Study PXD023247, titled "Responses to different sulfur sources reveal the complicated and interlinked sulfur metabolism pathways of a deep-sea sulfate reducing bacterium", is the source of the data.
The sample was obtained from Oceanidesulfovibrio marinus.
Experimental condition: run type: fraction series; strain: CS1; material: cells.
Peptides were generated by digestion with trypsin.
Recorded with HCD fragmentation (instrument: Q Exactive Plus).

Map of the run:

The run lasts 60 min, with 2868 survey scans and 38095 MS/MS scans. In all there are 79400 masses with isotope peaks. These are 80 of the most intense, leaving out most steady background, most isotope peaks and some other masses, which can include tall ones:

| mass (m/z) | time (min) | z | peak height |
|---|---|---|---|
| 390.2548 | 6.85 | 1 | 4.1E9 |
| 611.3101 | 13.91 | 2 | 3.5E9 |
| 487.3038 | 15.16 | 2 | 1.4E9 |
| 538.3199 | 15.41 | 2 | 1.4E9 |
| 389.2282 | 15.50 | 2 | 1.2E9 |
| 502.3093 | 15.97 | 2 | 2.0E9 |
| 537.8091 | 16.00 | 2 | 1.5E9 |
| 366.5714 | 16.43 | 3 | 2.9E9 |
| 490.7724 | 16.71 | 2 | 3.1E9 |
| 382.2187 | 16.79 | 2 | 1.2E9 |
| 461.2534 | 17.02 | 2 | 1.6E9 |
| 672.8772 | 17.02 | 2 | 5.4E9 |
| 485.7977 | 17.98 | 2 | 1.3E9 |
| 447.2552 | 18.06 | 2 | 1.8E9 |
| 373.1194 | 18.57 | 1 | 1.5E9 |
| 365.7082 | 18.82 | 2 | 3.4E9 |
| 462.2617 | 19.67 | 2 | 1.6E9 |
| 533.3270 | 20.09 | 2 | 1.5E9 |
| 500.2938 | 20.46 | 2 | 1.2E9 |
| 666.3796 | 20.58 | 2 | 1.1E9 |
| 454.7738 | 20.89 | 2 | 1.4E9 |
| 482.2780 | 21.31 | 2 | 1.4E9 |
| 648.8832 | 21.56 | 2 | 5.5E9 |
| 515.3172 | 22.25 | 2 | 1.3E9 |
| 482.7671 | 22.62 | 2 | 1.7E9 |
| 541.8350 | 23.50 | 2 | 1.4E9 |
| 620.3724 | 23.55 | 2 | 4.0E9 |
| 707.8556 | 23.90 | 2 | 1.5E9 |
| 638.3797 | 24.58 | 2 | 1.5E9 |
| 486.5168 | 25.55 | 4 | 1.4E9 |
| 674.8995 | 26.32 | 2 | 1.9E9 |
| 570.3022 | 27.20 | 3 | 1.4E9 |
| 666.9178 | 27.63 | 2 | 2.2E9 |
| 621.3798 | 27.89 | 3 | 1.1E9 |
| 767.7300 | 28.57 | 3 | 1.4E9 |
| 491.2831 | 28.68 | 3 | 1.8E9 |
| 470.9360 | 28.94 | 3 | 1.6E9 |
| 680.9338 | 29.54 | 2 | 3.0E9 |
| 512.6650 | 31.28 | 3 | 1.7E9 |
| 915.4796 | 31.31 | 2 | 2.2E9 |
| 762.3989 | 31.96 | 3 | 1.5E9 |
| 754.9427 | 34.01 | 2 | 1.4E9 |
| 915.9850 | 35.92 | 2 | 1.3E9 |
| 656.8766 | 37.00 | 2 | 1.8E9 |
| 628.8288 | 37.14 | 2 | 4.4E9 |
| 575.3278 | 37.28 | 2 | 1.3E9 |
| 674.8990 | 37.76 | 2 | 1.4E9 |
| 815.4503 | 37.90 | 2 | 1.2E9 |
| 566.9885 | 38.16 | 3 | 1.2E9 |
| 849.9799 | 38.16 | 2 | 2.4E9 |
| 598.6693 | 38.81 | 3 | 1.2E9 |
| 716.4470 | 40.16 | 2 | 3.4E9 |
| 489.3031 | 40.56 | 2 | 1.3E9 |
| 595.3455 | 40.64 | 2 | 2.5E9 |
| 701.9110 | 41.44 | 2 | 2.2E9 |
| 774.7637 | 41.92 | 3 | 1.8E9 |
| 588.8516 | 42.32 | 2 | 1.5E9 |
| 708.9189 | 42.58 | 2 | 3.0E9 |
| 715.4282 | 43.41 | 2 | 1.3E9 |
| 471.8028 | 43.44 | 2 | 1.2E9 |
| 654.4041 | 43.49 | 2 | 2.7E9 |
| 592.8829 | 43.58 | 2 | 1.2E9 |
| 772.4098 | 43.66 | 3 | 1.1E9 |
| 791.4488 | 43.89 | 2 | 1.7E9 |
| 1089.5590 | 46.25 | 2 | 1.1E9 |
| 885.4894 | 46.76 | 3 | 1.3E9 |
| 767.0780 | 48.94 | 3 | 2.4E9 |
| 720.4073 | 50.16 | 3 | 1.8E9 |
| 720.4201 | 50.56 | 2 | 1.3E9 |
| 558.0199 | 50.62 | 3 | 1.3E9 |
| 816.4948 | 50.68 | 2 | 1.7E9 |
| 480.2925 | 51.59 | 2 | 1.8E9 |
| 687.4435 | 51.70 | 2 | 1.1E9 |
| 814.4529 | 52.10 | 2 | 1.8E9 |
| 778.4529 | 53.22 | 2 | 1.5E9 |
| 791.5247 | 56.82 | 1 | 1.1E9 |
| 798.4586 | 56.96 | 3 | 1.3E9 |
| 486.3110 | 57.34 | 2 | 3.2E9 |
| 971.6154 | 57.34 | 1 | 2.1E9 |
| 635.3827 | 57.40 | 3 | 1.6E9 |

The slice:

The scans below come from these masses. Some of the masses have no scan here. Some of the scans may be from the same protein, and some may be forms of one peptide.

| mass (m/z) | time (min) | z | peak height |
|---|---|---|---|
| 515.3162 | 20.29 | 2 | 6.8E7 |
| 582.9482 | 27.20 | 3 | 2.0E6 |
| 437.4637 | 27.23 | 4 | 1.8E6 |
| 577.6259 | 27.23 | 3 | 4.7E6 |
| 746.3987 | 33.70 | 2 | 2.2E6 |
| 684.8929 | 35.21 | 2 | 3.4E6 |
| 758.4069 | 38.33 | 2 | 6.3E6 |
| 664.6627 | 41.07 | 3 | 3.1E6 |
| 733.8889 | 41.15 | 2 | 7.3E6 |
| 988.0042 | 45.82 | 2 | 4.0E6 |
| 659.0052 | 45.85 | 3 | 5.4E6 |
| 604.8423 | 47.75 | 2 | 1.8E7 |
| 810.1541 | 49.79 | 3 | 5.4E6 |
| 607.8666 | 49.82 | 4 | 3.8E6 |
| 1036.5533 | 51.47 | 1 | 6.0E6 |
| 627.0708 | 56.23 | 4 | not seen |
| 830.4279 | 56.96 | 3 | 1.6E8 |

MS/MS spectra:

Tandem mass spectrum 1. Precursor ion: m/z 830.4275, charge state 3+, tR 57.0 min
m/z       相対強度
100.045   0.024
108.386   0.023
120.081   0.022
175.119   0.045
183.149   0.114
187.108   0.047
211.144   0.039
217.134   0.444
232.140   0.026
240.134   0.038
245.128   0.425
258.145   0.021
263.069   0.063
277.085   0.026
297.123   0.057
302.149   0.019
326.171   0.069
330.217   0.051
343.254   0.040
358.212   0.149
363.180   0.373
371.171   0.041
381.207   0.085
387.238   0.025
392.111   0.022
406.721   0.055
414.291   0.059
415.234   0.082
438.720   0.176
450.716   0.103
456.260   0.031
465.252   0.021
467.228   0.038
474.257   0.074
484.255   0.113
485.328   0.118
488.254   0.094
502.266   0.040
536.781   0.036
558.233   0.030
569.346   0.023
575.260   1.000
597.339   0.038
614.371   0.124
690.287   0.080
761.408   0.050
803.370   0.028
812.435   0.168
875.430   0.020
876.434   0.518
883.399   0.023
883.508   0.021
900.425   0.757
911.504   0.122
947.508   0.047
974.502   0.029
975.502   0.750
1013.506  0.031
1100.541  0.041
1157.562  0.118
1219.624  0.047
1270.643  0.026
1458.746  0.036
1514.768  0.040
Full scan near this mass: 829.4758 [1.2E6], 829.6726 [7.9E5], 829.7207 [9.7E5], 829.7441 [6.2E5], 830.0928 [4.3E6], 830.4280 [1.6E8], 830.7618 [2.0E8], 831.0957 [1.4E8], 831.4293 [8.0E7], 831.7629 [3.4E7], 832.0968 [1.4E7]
Proposed peptide: [TMT6plex]-LAAEM[Oxidation]DVPFLGSIPIDPDMGR (high)
Source protein: Iron-sulfur cluster carrier protein (DQK91_17290, A0A6P1ZEL3)
Marked peaks:
120.081  imm. F
175.119  y1
183.149  IP-CO internal
211.144  IP internal
217.134  PF-CO internal
232.140  y2
240.134  LGS-H2O internal
245.128  PF internal
258.145  LGS internal
263.069  M[Oxidation]D internal
277.085  EM[Oxidation] internal
326.171  PID internal
343.254  b1
358.212  PFL internal
363.180  y3
392.111  EM[Oxidation]D internal
414.291  b2
415.234  PFLG internal
450.716  y8^2
485.328  b3
502.266  PFLGS internal
558.233  y5-NH3
575.260  y5
614.371  b4
690.287  y6
761.408  b5
803.370  y7
812.435  b6-CH4SO
876.434  b6
883.399  y8-NH3
900.425  y8
911.504  b7-CH4SO
947.508  a7
975.502  b7
1013.506  y9
1100.541  y10
1157.562  y11
1219.624  b9
1270.643  y12
1458.746  b12-H2O
1514.768  y14

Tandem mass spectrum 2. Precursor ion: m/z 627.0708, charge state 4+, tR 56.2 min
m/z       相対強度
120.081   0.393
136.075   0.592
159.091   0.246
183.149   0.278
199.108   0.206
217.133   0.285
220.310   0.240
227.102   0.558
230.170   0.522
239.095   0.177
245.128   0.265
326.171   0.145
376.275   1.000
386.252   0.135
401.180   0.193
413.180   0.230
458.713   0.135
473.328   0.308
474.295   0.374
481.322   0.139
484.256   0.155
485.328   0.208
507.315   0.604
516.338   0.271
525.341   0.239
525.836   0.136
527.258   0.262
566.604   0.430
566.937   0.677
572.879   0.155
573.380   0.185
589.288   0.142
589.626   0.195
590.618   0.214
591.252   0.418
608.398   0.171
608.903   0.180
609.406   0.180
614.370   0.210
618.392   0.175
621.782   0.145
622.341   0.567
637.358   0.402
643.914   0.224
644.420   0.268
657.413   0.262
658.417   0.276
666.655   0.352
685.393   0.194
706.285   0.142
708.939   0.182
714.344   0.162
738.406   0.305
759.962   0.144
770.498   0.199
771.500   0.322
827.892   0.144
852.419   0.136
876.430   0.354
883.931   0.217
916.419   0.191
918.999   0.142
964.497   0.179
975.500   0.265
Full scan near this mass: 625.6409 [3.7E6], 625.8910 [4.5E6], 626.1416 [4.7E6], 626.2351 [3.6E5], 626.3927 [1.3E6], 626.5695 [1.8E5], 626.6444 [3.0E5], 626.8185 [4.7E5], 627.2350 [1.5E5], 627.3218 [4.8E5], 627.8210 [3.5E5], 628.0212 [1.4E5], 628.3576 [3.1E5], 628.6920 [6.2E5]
Compared with scan 1, the neutral mass is about 15.99 Da heavier. Recurring here: scan 1's b3, b4, b6 and b7. Shifted by that mass, divided by the ion's charge: scan 1's y5 to 591.252, y6 to 706.285, y8 to 916.419, y8^2 to 458.713.
Proposed peptide: [TMT6plex]-LAAEM[Oxidation]DVPFLGSIPIDPDM[Oxidation]GR (fairly high)
Source protein: Iron-sulfur cluster carrier protein (DQK91_17290, A0A6P1ZEL3)
Marked peaks:
120.081  imm. F
230.170  intact tag
239.095  y4-NH3^2
401.180  y7-H2O^2
458.713  y8^2
485.328  b3
527.258  y5-CH4SO
591.252  y5
614.370  b4
706.285  y6
852.419  y8-CH4SO
876.430  b6
916.419  y8
975.500  b7

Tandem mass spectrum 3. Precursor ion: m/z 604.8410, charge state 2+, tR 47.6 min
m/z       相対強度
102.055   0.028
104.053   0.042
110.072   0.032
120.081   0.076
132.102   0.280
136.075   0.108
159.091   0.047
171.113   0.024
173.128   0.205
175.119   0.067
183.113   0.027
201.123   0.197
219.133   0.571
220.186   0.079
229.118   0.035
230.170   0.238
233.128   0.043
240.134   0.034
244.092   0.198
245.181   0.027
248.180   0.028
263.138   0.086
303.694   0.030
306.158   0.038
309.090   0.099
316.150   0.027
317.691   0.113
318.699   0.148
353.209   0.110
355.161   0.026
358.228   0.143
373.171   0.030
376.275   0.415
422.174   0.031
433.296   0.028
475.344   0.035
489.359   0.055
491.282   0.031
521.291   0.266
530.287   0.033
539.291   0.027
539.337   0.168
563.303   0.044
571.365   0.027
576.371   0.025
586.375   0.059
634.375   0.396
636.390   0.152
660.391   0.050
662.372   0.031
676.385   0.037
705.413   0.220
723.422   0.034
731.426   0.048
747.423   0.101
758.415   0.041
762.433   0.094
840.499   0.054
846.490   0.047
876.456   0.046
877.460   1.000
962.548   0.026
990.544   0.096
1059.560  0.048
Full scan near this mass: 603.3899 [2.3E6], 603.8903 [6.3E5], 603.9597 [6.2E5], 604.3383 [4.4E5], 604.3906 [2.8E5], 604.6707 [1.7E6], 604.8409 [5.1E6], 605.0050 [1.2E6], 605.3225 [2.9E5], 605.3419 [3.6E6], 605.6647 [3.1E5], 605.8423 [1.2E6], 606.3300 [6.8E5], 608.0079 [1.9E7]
Proposed peptide: [TMT6plex]-QYLAGDLSL (high)
Source protein: Iron-sulfur cluster carrier protein (DQK91_17290, A0A6P1ZEL3)
Marked peaks:
132.102  y1
136.075  imm. Y
201.123  y2-H2O
219.133  y2
229.118  DL internal
230.170  intact tag
244.092  AGD internal
316.150  DLS internal
358.228  b1
373.171  GDLS internal
521.291  b2
634.375  b3
705.413  b4
762.433  b5
877.460  b6
962.548  a7
990.544  b7
1059.560  b8-H2O

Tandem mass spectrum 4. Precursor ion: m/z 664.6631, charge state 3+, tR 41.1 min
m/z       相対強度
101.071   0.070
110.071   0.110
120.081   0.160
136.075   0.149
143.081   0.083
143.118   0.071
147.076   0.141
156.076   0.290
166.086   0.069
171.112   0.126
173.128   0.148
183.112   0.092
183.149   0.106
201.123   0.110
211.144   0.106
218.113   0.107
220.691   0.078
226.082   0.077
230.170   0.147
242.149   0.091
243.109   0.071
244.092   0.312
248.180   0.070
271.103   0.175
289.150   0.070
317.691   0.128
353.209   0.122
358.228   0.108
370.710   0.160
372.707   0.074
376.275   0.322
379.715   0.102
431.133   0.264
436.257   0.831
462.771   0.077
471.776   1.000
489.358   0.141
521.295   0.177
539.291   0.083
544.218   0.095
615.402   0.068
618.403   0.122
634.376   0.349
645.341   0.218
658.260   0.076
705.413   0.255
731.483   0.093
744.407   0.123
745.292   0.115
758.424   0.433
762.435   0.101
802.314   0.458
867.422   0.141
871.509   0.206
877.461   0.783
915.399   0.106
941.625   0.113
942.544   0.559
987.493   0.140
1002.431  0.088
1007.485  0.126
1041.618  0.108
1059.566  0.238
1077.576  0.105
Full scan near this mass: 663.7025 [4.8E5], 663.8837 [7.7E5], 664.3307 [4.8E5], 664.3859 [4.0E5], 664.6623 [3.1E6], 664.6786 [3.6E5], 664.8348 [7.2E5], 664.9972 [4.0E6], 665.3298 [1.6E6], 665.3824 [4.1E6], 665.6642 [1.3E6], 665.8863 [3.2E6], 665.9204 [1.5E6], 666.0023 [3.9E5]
Compared with scan 3, this peptide measures about 783.30 Da heavier. Shared peaks include scan 3's b1, b2, b3, b4, b5 and b6. Moved by the same mass: scan 3's y1 to 915.399 (y8 here), y2 to 1002.431 (y9 here).
Proposed peptide: [TMT6plex]-QYLAGDLSLGSNIC[Carbamidomethyl]DH (high)
Source protein: Iron-sulfur cluster carrier protein (DQK91_17290, A0A6P1ZEL3)
Marked peaks:
101.071  imm. Q
110.071  imm. H
136.075  imm. Y
156.076  y1
230.170  intact tag
242.149  LAG internal
244.092  AGD internal
271.103  y2
358.228  b1
431.133  y3
521.295  b2
544.218  y4
634.376  b3
658.260  y5
705.413  b4
745.292  y6
762.435  b5
802.314  y7
877.461  b6
915.399  y8
1002.431  y9
1059.566  b8-H2O
1077.576  b8

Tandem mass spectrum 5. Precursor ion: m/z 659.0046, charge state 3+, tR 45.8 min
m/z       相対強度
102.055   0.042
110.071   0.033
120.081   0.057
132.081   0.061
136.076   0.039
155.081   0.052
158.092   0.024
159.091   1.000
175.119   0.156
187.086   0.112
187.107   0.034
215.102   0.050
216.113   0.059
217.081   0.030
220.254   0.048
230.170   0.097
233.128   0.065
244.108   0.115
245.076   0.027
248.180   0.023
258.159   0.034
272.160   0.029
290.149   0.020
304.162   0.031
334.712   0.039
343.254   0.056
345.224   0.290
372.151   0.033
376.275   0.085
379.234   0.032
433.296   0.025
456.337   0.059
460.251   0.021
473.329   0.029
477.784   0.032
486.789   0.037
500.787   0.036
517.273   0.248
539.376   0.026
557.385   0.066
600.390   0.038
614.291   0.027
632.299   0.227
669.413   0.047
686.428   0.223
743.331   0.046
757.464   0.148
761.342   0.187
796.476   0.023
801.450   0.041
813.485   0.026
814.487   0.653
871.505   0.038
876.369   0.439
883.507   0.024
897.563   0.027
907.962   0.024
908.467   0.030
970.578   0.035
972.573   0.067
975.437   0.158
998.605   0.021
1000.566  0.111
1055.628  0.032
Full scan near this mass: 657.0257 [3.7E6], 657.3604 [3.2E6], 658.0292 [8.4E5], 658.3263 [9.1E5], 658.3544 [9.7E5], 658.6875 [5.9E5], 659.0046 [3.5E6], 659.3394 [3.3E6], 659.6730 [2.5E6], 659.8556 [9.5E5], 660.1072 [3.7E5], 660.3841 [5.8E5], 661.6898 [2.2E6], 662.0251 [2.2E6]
Proposed peptide: [TMT6plex]-LLTEAGWVDEN[Deamidated]GDGIR (high)
Source protein: ABC transporter substrate-binding protein (E8L03_19535, A0ABX6NJW6)
Marked peaks:
102.055  imm. E
158.092  y1-NH3
159.091  imm. W
175.119  y1
187.107  VD-CO internal
215.102  VD internal
216.113  GW-CO internal
217.081  DE-CO internal
230.170  intact tag
244.108  GW internal
245.076  DE internal
343.254  b1
345.224  y3
456.337  b2
460.251  y4
517.273  y5
539.376  b3-H2O
557.385  b3
614.291  y6-H2O
632.299  y6
686.428  b4
743.331  y7-H2O
757.464  b5
761.342  y7
796.476  b6-H2O
814.487  b6
876.369  y8
972.573  a7
975.437  y9
1000.566  b7

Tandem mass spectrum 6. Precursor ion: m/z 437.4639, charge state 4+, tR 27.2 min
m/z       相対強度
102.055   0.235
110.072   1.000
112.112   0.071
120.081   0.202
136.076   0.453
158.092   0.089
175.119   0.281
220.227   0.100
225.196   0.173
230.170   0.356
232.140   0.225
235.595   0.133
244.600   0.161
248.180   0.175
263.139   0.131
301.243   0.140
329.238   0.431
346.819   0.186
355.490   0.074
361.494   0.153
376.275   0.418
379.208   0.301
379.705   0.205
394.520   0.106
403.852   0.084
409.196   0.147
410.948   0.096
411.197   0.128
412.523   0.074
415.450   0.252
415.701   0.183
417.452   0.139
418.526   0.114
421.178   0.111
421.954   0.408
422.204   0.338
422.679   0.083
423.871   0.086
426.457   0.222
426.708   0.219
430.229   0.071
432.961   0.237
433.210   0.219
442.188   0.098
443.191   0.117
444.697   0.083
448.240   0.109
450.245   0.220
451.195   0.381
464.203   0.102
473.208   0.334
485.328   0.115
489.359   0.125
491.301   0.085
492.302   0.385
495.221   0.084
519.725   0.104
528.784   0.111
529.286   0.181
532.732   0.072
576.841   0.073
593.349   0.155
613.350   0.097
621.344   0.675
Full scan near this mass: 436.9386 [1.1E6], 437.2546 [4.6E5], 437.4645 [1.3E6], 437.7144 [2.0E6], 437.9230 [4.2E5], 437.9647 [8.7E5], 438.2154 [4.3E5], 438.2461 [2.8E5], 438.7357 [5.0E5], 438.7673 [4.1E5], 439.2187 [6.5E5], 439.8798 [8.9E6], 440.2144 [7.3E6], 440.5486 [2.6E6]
Proposed peptide: [TMT6plex]-VYEHTAVTEAFGR plus a calcium ion in place of two protons (+37.947 Da), site not determined (fairly high)
Source protein: Iron-sulfur cluster carrier protein (DQK91_17290, A0A6P1ZEL3)
Marked peaks:
102.055  imm. E
110.072  imm. H
120.081  imm. F
136.076  imm. Y
158.092  y1-NH3
175.119  y1
230.170  intact tag
232.140  y2
301.243  a1
329.238  b1
379.208  y3
379.705  b4^2
430.229  b5^2
432.961  p-H2O^4
433.210  p-NH3^4
444.697  y8^2
450.245  y4
492.302  b2
495.221  y9^2
593.349  a3
621.344  b3

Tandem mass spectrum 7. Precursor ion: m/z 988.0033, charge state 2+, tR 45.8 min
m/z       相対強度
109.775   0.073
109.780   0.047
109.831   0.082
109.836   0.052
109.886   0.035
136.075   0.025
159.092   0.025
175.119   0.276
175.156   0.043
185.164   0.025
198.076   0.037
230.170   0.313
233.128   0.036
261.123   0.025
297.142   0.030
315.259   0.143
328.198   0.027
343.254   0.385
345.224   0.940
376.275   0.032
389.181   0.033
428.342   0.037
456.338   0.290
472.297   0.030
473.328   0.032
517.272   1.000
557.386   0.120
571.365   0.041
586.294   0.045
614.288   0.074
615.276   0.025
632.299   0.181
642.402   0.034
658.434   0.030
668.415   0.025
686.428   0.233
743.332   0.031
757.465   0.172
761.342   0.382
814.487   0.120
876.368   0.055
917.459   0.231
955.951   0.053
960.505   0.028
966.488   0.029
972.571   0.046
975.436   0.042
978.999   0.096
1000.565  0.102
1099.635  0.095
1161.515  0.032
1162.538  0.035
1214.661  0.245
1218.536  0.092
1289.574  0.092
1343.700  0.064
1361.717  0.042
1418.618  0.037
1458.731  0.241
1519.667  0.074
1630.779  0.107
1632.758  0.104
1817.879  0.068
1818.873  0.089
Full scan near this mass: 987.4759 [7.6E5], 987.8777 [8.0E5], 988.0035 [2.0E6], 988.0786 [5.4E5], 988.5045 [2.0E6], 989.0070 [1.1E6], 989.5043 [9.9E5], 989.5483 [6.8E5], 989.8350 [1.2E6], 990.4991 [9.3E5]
Same neutral mass as scan 5, at another charge and at about the same time. The peaks in common include scan 5's b7, y1, y3, y5, y6, y7, y8 and y9.
Proposed peptide: [TMT6plex]-LLTEAGWVDEN[Deamidated]GDGIR (high)
Source protein: ABC transporter substrate-binding protein (E8L03_19535, A0ABX6NJW6)
Marked peaks:
159.092  imm. W
175.119  y1
230.170  intact tag
315.259  a1
328.198  y3-NH3
343.254  b1
345.224  y3
428.342  a2
456.338  b2
517.272  y5
557.386  b3
614.288  y6-H2O
615.276  y6-NH3
632.299  y6
658.434  a4
668.415  b4-H2O
686.428  b4
743.332  y7-H2O
757.465  b5
761.342  y7
814.487  b6
876.368  y8
972.571  a7
975.436  y9
978.999  p-H2O^2
1000.565  b7
1099.635  b8
1161.515  y10
1214.661  b9
1218.536  y11
1289.574  y12
1343.700  b10
1418.618  y13
1458.731  b11
1519.667  y14
1630.779  b13
1632.758  y15

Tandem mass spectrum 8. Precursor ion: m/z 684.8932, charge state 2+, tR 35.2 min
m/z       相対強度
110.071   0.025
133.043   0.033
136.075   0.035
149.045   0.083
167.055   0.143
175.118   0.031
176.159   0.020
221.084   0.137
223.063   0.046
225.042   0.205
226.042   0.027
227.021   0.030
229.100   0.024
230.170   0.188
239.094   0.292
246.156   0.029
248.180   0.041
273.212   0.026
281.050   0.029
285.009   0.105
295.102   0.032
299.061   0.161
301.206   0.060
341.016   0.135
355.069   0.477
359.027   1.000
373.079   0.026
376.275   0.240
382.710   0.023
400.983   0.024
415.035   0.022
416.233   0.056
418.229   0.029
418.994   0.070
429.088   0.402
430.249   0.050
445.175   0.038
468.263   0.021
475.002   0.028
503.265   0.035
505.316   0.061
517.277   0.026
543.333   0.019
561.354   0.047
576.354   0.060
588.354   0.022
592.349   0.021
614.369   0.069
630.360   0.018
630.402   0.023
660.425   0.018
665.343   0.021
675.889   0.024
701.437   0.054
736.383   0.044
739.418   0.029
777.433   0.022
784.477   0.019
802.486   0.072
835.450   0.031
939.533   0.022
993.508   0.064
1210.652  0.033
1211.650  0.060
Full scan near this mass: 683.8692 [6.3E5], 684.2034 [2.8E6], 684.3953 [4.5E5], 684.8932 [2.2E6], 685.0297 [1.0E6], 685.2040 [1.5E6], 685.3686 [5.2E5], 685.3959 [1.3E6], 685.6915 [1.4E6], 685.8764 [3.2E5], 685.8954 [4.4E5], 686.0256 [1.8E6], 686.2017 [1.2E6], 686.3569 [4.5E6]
Proposed peptide: [TMT6plex]-AQ[Deamidated]SLFTDK[TMT6plex] (medium)
Source protein: Iron-sulfur cluster carrier protein (DQK91_17290, A0A6P1ZEL3), if the peptide is right
Marked peaks:
230.170  intact tag
273.212  a1
301.206  b1
376.275  y1
430.249  b2
517.277  b3
592.349  y3
630.360  b4
675.889  p-H2O^2
739.418  y4
777.433  b5
939.533  y6
993.508  b7

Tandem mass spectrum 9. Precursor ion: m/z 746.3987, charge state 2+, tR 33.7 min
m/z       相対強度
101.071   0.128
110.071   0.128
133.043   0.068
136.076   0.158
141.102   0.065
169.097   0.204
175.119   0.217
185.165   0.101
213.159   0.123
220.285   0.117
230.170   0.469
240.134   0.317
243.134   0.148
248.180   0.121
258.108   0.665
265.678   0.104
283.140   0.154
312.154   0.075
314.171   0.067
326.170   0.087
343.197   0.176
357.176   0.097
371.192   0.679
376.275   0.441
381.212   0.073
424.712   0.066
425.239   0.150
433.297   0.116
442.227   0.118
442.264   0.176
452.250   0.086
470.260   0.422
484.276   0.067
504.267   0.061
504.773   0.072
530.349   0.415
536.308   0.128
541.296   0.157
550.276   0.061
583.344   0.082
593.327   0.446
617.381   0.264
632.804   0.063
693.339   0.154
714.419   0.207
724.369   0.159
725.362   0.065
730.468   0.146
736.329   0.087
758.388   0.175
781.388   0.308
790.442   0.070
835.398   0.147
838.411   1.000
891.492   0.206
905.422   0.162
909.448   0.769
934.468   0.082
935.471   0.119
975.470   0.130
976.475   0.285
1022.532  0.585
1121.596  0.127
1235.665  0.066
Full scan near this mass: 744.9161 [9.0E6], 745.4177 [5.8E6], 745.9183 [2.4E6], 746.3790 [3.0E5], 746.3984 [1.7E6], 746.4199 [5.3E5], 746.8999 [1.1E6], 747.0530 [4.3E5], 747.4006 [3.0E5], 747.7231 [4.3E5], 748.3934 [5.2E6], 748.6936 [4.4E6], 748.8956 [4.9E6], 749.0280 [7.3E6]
Proposed peptide: GAELVIAGGMGC[Carbamidomethyl]K[TMT6plex] (high)
Source protein: Iron-sulfur cluster carrier protein (DQK91_17290, A0A6P1ZEL3)
Marked peaks:
101.071  a2
133.043  imm. C(cam)
185.165  LV-CO internal
213.159  LV internal
230.170  intact tag
243.134  EL internal
258.108  b3
314.171  AEL internal
343.197  a4
371.192  b4
376.275  y1
442.264  a5
452.250  b5-H2O
470.260  b5
536.308  y2
583.344  b6
593.327  y3
724.369  y4
781.388  y5
838.411  y6
909.448  y7
1022.532  y8
1121.596  y9

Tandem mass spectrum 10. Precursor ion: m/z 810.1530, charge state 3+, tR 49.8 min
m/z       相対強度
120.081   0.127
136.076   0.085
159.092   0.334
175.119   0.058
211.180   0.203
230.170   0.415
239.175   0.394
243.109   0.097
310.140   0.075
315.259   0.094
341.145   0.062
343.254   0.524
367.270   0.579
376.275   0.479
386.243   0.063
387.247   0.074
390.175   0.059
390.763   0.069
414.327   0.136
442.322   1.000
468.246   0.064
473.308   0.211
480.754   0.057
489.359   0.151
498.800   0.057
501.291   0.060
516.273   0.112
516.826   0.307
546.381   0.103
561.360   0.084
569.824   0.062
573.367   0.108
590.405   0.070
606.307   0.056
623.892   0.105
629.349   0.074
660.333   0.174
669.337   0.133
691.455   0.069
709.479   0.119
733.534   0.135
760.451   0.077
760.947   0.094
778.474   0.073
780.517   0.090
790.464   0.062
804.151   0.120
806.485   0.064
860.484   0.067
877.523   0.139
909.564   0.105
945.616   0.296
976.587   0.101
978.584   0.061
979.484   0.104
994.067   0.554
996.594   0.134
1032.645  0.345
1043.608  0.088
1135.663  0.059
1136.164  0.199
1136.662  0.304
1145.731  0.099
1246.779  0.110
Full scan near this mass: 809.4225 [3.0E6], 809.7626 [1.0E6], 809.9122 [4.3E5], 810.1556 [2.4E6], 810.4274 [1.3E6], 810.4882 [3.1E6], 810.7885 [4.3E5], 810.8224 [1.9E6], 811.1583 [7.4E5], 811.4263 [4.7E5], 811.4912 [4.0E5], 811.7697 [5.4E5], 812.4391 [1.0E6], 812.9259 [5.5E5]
Proposed peptide: [TMT6plex]-LVPGLAESWTISPDK[TMT6plex]K[TMT6plex] (high)
Source protein: ABC transporter substrate-binding protein (E8L03_19535, A0ABX6NJW6)
Marked peaks:
159.092  imm. W
230.170  intact tag
315.259  a1
343.254  b1
367.270  y2^2
376.275  y1
414.327  a2
442.322  b2
468.246  PGLAE internal
473.308  y4^2
516.826  y5^2
573.367  y6^2
623.892  y7^2
709.479  b5
733.534  y2
760.451  y9^2
760.947  y9^2 13C
780.517  b6
804.151  p-H2O^3
860.484  y11^2
909.564  b7
945.616  y4
978.584  b8-H2O
994.067  y14^2
996.594  b8
1032.645  y5
1043.608  y15^2
1145.731  y6
1246.779  y7

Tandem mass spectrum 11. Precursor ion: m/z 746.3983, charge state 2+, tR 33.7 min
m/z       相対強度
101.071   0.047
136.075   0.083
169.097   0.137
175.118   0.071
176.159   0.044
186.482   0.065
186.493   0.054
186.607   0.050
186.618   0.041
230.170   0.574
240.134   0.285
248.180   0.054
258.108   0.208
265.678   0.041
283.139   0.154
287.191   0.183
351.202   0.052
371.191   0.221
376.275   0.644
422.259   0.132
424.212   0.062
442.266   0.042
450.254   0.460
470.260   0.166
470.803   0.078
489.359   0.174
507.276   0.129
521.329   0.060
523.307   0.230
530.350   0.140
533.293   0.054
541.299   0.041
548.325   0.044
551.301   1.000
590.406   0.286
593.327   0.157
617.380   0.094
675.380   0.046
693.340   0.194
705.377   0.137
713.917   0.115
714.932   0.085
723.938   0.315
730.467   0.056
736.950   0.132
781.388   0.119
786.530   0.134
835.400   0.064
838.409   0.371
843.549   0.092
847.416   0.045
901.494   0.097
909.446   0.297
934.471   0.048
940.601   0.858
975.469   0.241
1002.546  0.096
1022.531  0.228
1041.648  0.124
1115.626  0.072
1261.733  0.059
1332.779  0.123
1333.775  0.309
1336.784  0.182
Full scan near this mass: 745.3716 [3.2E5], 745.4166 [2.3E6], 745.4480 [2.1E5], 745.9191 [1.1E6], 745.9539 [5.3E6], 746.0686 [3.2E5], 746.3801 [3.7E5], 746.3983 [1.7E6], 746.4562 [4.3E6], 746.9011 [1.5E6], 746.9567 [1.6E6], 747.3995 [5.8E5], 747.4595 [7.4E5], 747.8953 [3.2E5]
The same precursor as scan 9 and at about the same time. Recurring here: that scan's b4, b5, y1, y3, y5, y6, y7 and y8.
Proposed peptide: GAELVIAGGMGC[Carbamidomethyl]K[TMT6plex] (high)
Source protein: Iron-sulfur cluster carrier protein (DQK91_17290, A0A6P1ZEL3)
Marked peaks:
101.071  a2
230.170  intact tag
258.108  b3
371.191  b4
376.275  y1
442.266  a5
470.260  b5
593.327  y3
781.388  y5
838.409  y6
909.446  y7
1022.531  y8

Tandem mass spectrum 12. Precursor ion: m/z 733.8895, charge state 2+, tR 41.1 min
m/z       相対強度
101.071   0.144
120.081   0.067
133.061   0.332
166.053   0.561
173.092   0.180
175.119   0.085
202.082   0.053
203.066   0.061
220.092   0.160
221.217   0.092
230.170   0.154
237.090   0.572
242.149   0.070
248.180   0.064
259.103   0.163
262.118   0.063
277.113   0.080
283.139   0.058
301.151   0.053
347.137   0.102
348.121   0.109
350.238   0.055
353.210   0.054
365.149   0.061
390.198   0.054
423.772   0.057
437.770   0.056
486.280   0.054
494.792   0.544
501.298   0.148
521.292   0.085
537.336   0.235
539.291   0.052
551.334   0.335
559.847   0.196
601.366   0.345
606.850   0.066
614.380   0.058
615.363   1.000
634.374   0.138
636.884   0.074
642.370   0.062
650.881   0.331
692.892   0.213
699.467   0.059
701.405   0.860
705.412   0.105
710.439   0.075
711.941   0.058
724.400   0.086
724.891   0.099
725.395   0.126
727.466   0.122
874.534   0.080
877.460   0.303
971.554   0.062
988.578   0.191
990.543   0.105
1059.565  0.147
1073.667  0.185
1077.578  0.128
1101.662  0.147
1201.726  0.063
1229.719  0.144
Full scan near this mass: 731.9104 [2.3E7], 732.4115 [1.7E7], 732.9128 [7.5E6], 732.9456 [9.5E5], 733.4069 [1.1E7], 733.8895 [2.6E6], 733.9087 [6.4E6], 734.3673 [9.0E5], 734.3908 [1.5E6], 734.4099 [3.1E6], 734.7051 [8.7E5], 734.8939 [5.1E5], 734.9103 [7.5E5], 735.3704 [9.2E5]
Relative to scan 3, the neutral mass is about 258.10 Da heavier. Recurring here: scan 3's b2, b3, b4, b6 and b7. Shifted by that mass: that scan's y1 to 390.198 (y4 here).
Proposed peptide: [TMT6plex]-QYLAGDLSLGSN (high)
Source protein: Iron-sulfur cluster carrier protein (DQK91_17290, A0A6P1ZEL3)
Marked peaks:
101.071  imm. Q
133.061  y1
202.082  y2-H2O
203.066  y2-NH3
220.092  y2
230.170  intact tag
259.103  y3-H2O
277.113  y3
390.198  y4
521.292  b2
634.374  b3
705.412  b4
877.460  b6
990.543  b7
1059.565  b8-H2O
1077.578  b8

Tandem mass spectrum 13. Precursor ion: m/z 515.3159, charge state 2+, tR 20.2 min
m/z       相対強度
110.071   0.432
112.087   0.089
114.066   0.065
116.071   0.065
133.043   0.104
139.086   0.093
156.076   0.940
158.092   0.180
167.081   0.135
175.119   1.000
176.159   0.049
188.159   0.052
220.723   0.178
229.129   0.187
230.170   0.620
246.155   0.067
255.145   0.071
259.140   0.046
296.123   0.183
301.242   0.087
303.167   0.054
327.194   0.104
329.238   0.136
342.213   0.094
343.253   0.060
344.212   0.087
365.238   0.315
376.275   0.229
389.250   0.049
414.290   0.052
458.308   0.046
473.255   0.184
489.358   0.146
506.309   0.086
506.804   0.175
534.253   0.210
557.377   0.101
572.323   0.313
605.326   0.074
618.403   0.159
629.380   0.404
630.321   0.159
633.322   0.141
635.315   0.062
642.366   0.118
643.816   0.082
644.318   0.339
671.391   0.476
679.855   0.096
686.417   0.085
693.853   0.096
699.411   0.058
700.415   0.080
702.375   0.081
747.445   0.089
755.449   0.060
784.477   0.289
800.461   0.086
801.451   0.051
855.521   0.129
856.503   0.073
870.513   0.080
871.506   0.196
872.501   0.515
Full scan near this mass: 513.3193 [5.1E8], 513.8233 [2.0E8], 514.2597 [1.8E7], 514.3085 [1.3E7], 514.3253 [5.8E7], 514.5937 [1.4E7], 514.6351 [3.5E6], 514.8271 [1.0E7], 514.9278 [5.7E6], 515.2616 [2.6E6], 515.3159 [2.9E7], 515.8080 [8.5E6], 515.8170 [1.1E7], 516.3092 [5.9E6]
Proposed peptide: [TMT6plex]-NEVVLAR (high)
Source protein: ABC transporter substrate-binding protein (E8L03_19535, A0ABX6NJW6)
Marked peaks:
112.087  imm. R-NH3
158.092  y1-NH3
175.119  y1
229.129  y2-NH3
230.170  intact tag
246.155  y2
342.213  y3-NH3
344.212  b1
458.308  y4
473.255  b2
506.309  p-H2O^2
506.804  p-NH3^2
557.377  y5
572.323  b3
671.391  b4
686.417  y6
784.477  b5
855.521  b6

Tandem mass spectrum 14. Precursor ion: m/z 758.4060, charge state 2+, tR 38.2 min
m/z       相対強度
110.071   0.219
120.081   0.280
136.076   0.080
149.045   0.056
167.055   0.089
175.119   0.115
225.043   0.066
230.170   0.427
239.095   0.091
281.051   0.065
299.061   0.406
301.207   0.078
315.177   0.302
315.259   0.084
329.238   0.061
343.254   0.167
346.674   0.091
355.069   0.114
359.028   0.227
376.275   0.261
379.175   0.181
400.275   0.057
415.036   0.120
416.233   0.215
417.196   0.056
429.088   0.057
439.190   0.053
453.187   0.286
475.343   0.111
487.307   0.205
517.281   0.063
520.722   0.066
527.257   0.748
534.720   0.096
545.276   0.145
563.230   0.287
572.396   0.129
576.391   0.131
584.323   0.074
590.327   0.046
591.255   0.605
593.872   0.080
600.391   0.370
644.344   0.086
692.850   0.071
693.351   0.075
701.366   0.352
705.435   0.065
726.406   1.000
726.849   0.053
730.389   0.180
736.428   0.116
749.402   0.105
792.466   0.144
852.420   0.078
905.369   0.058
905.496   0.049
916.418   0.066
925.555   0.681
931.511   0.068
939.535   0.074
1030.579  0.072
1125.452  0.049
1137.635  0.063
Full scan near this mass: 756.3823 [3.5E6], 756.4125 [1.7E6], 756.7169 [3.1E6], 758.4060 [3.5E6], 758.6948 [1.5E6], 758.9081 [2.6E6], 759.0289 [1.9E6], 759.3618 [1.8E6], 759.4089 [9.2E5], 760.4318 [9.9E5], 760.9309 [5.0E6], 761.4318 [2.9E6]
Proposed peptide: [TMT6plex]-LGSIPIDPDM[Oxidation]GR (high)
Source protein: Iron-sulfur cluster carrier protein (DQK91_17290, A0A6P1ZEL3)
Marked peaks:
175.119  y1
230.170  intact tag
315.177  y3-CH4SO
315.259  a1
343.254  b1
379.175  y3
400.275  b2
487.307  b3
527.257  y5-CH4SO
572.396  a4
591.255  y5
600.391  b4
726.406  p-CH4SO^2
749.402  p-H2O^2
852.420  y8-CH4SO
916.418  y8
925.555  b7
1137.635  b9

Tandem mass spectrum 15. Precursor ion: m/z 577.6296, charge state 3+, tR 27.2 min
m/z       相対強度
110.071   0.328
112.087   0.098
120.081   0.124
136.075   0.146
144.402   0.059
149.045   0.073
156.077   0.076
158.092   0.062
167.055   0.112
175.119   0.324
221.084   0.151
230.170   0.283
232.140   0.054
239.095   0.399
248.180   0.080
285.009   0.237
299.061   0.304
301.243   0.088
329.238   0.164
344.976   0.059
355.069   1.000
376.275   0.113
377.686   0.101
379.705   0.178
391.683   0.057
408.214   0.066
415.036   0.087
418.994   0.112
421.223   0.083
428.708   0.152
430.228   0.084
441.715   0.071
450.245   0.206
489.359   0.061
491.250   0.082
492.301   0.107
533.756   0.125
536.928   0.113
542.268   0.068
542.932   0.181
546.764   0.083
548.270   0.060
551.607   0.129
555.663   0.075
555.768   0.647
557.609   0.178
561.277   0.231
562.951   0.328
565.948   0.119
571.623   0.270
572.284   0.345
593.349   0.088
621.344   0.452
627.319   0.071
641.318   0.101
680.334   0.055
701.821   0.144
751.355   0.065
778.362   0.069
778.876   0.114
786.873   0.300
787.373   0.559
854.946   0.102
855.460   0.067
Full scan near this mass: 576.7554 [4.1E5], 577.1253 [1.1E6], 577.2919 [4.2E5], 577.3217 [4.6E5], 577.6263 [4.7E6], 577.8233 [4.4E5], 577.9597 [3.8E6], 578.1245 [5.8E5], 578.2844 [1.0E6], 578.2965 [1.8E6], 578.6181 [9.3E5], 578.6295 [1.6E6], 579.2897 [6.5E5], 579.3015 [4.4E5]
Compared with scan 6, this peptide measures about 15.96 Da lighter. The peaks in common include that scan's b1, b2, b3, b4^2, b5^2, y1, y2 and y4.
Proposed peptide: [TMT6plex]-VYEHTAVTEAFGR, carrying a sodium ion in place of a proton (+21.982 Da) at an undetermined site (fairly high)
Source protein: Iron-sulfur cluster carrier protein (DQK91_17290, A0A6P1ZEL3)
Marked peaks:
110.071  imm. H
112.087  imm. R-NH3
120.081  imm. F
136.075  imm. Y
158.092  y1-NH3
175.119  y1
230.170  intact tag
232.140  y2
301.243  a1
329.238  b1
379.705  b4^2
421.223  b5-H2O^2
430.228  b5^2
450.245  y4
492.301  b2
546.764  y10-H2O^2
555.768  y10^2
571.623  p-H2O^3
593.349  a3
621.344  b3
641.318  b9^2
701.821  y12^2
778.876  b12^2

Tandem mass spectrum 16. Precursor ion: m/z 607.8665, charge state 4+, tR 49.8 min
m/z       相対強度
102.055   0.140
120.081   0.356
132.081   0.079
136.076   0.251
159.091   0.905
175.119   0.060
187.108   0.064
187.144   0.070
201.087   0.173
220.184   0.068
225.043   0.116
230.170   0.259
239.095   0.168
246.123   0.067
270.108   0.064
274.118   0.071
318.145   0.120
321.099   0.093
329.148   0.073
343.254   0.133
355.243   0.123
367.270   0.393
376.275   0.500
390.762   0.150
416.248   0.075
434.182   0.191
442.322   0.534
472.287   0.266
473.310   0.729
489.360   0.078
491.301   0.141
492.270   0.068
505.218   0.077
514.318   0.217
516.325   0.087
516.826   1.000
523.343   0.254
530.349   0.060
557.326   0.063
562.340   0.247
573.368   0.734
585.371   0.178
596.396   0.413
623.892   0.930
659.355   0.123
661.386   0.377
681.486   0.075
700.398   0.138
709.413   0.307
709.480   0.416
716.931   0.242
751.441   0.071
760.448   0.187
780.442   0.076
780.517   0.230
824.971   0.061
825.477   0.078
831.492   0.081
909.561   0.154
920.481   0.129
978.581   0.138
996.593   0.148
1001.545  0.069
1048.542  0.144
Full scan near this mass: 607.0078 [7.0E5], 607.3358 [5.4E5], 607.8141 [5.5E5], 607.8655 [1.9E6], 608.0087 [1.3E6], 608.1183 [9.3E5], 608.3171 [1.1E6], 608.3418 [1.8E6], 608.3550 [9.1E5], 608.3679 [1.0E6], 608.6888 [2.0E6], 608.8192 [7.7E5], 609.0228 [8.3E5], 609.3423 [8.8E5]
The same neutral mass as scan 10, at another charge and at about the same time. The peaks in common include that scan's b8, y1, y2^2, y4^2, y5^2, y6^2, y7^2 and y9^2.
Proposed peptide: [TMT6plex]-LVPGLAESWTISPDK[TMT6plex]K[TMT6plex] (high)
Source protein: ABC transporter substrate-binding protein (E8L03_19535, A0ABX6NJW6)
Marked peaks:
102.055  imm. E
159.091  imm. W
201.087  AE internal
230.170  intact tag
246.123  SW-CO internal
274.118  SW internal
343.254  b1
367.270  y2^2
376.275  y1
442.322  b2
473.310  y4^2
516.826  y5^2
573.368  y6^2
596.396  b4
623.892  y7^2
681.486  a5
709.480  b5
716.931  y8^2
751.441  y9-H2O^2
760.448  y9^2
780.517  b6
824.971  y10^2
825.477  y10^2 13C
909.561  b7
978.581  b8-H2O
996.593  b8

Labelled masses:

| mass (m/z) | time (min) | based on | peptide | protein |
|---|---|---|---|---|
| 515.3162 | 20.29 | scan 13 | [TMT6plex]-NEVVLAR | ABC transporter substrate-binding protein (A0ABX6NJW6) |
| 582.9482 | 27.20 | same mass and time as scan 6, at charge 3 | [TMT6plex]-VYEHTAVTEAFGR, carrying a calcium ion in place of two protons (+37.947 Da) at an undetermined site | Iron-sulfur cluster carrier protein (A0A6P1ZEL3) |
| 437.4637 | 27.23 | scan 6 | [TMT6plex]-VYEHTAVTEAFGR with a calcium ion in place of two protons (+37.947 Da); the site is not settled | Iron-sulfur cluster carrier protein (A0A6P1ZEL3) |
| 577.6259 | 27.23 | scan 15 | [TMT6plex]-VYEHTAVTEAFGR plus a sodium ion in place of a proton (+21.982 Da), site not determined | Iron-sulfur cluster carrier protein (A0A6P1ZEL3) |
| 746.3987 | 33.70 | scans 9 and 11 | GAELVIAGGMGC[Carbamidomethyl]K[TMT6plex] | Iron-sulfur cluster carrier protein (A0A6P1ZEL3) |
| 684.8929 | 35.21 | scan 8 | [TMT6plex]-AQ[Deamidated]SLFTDK[TMT6plex] (uncertain) | Iron-sulfur cluster carrier protein (A0A6P1ZEL3), if the peptide is right |
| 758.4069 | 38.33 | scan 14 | [TMT6plex]-LGSIPIDPDM[Oxidation]GR | Iron-sulfur cluster carrier protein (A0A6P1ZEL3) |
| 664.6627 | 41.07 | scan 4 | [TMT6plex]-QYLAGDLSLGSNIC[Carbamidomethyl]DH | Iron-sulfur cluster carrier protein (A0A6P1ZEL3) |
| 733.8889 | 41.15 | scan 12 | [TMT6plex]-QYLAGDLSLGSN | Iron-sulfur cluster carrier protein (A0A6P1ZEL3) |
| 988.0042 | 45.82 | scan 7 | [TMT6plex]-LLTEAGWVDEN[Deamidated]GDGIR | ABC transporter substrate-binding protein (A0ABX6NJW6) |
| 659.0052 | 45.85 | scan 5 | [TMT6plex]-LLTEAGWVDEN[Deamidated]GDGIR | ABC transporter substrate-binding protein (A0ABX6NJW6) |
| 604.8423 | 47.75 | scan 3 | [TMT6plex]-QYLAGDLSL | Iron-sulfur cluster carrier protein (A0A6P1ZEL3) |
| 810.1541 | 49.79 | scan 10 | [TMT6plex]-LVPGLAESWTISPDK[TMT6plex]K[TMT6plex] | ABC transporter substrate-binding protein (A0ABX6NJW6) |
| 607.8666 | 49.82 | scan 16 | [TMT6plex]-LVPGLAESWTISPDK[TMT6plex]K[TMT6plex] | ABC transporter substrate-binding protein (A0ABX6NJW6) |
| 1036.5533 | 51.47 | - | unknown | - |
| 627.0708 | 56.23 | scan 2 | [TMT6plex]-LAAEM[Oxidation]DVPFLGSIPIDPDM[Oxidation]GR | Iron-sulfur cluster carrier protein (A0A6P1ZEL3) |
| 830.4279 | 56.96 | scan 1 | [TMT6plex]-LAAEM[Oxidation]DVPFLGSIPIDPDMGR | Iron-sulfur cluster carrier protein (A0A6P1ZEL3) |

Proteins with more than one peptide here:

- Scans 1, 2, 3, 4, 6, 9, 11, 12, 14 and 15: 7 peptides of Iron-sulfur cluster carrier protein (DQK91_17290, A0A6P1ZEL3). These scans cover residues 233-253, 264-276, 358-370 and 397-412 of its 412 residues. Scan 8 may belong here too.
- Scans 5, 7, 10, 13 and 16: 3 peptides of ABC transporter substrate-binding protein (E8L03_19535, A0ABX6NJW6). These scans cover residues 72-87, 192-198 and 332-347 of its 517 residues.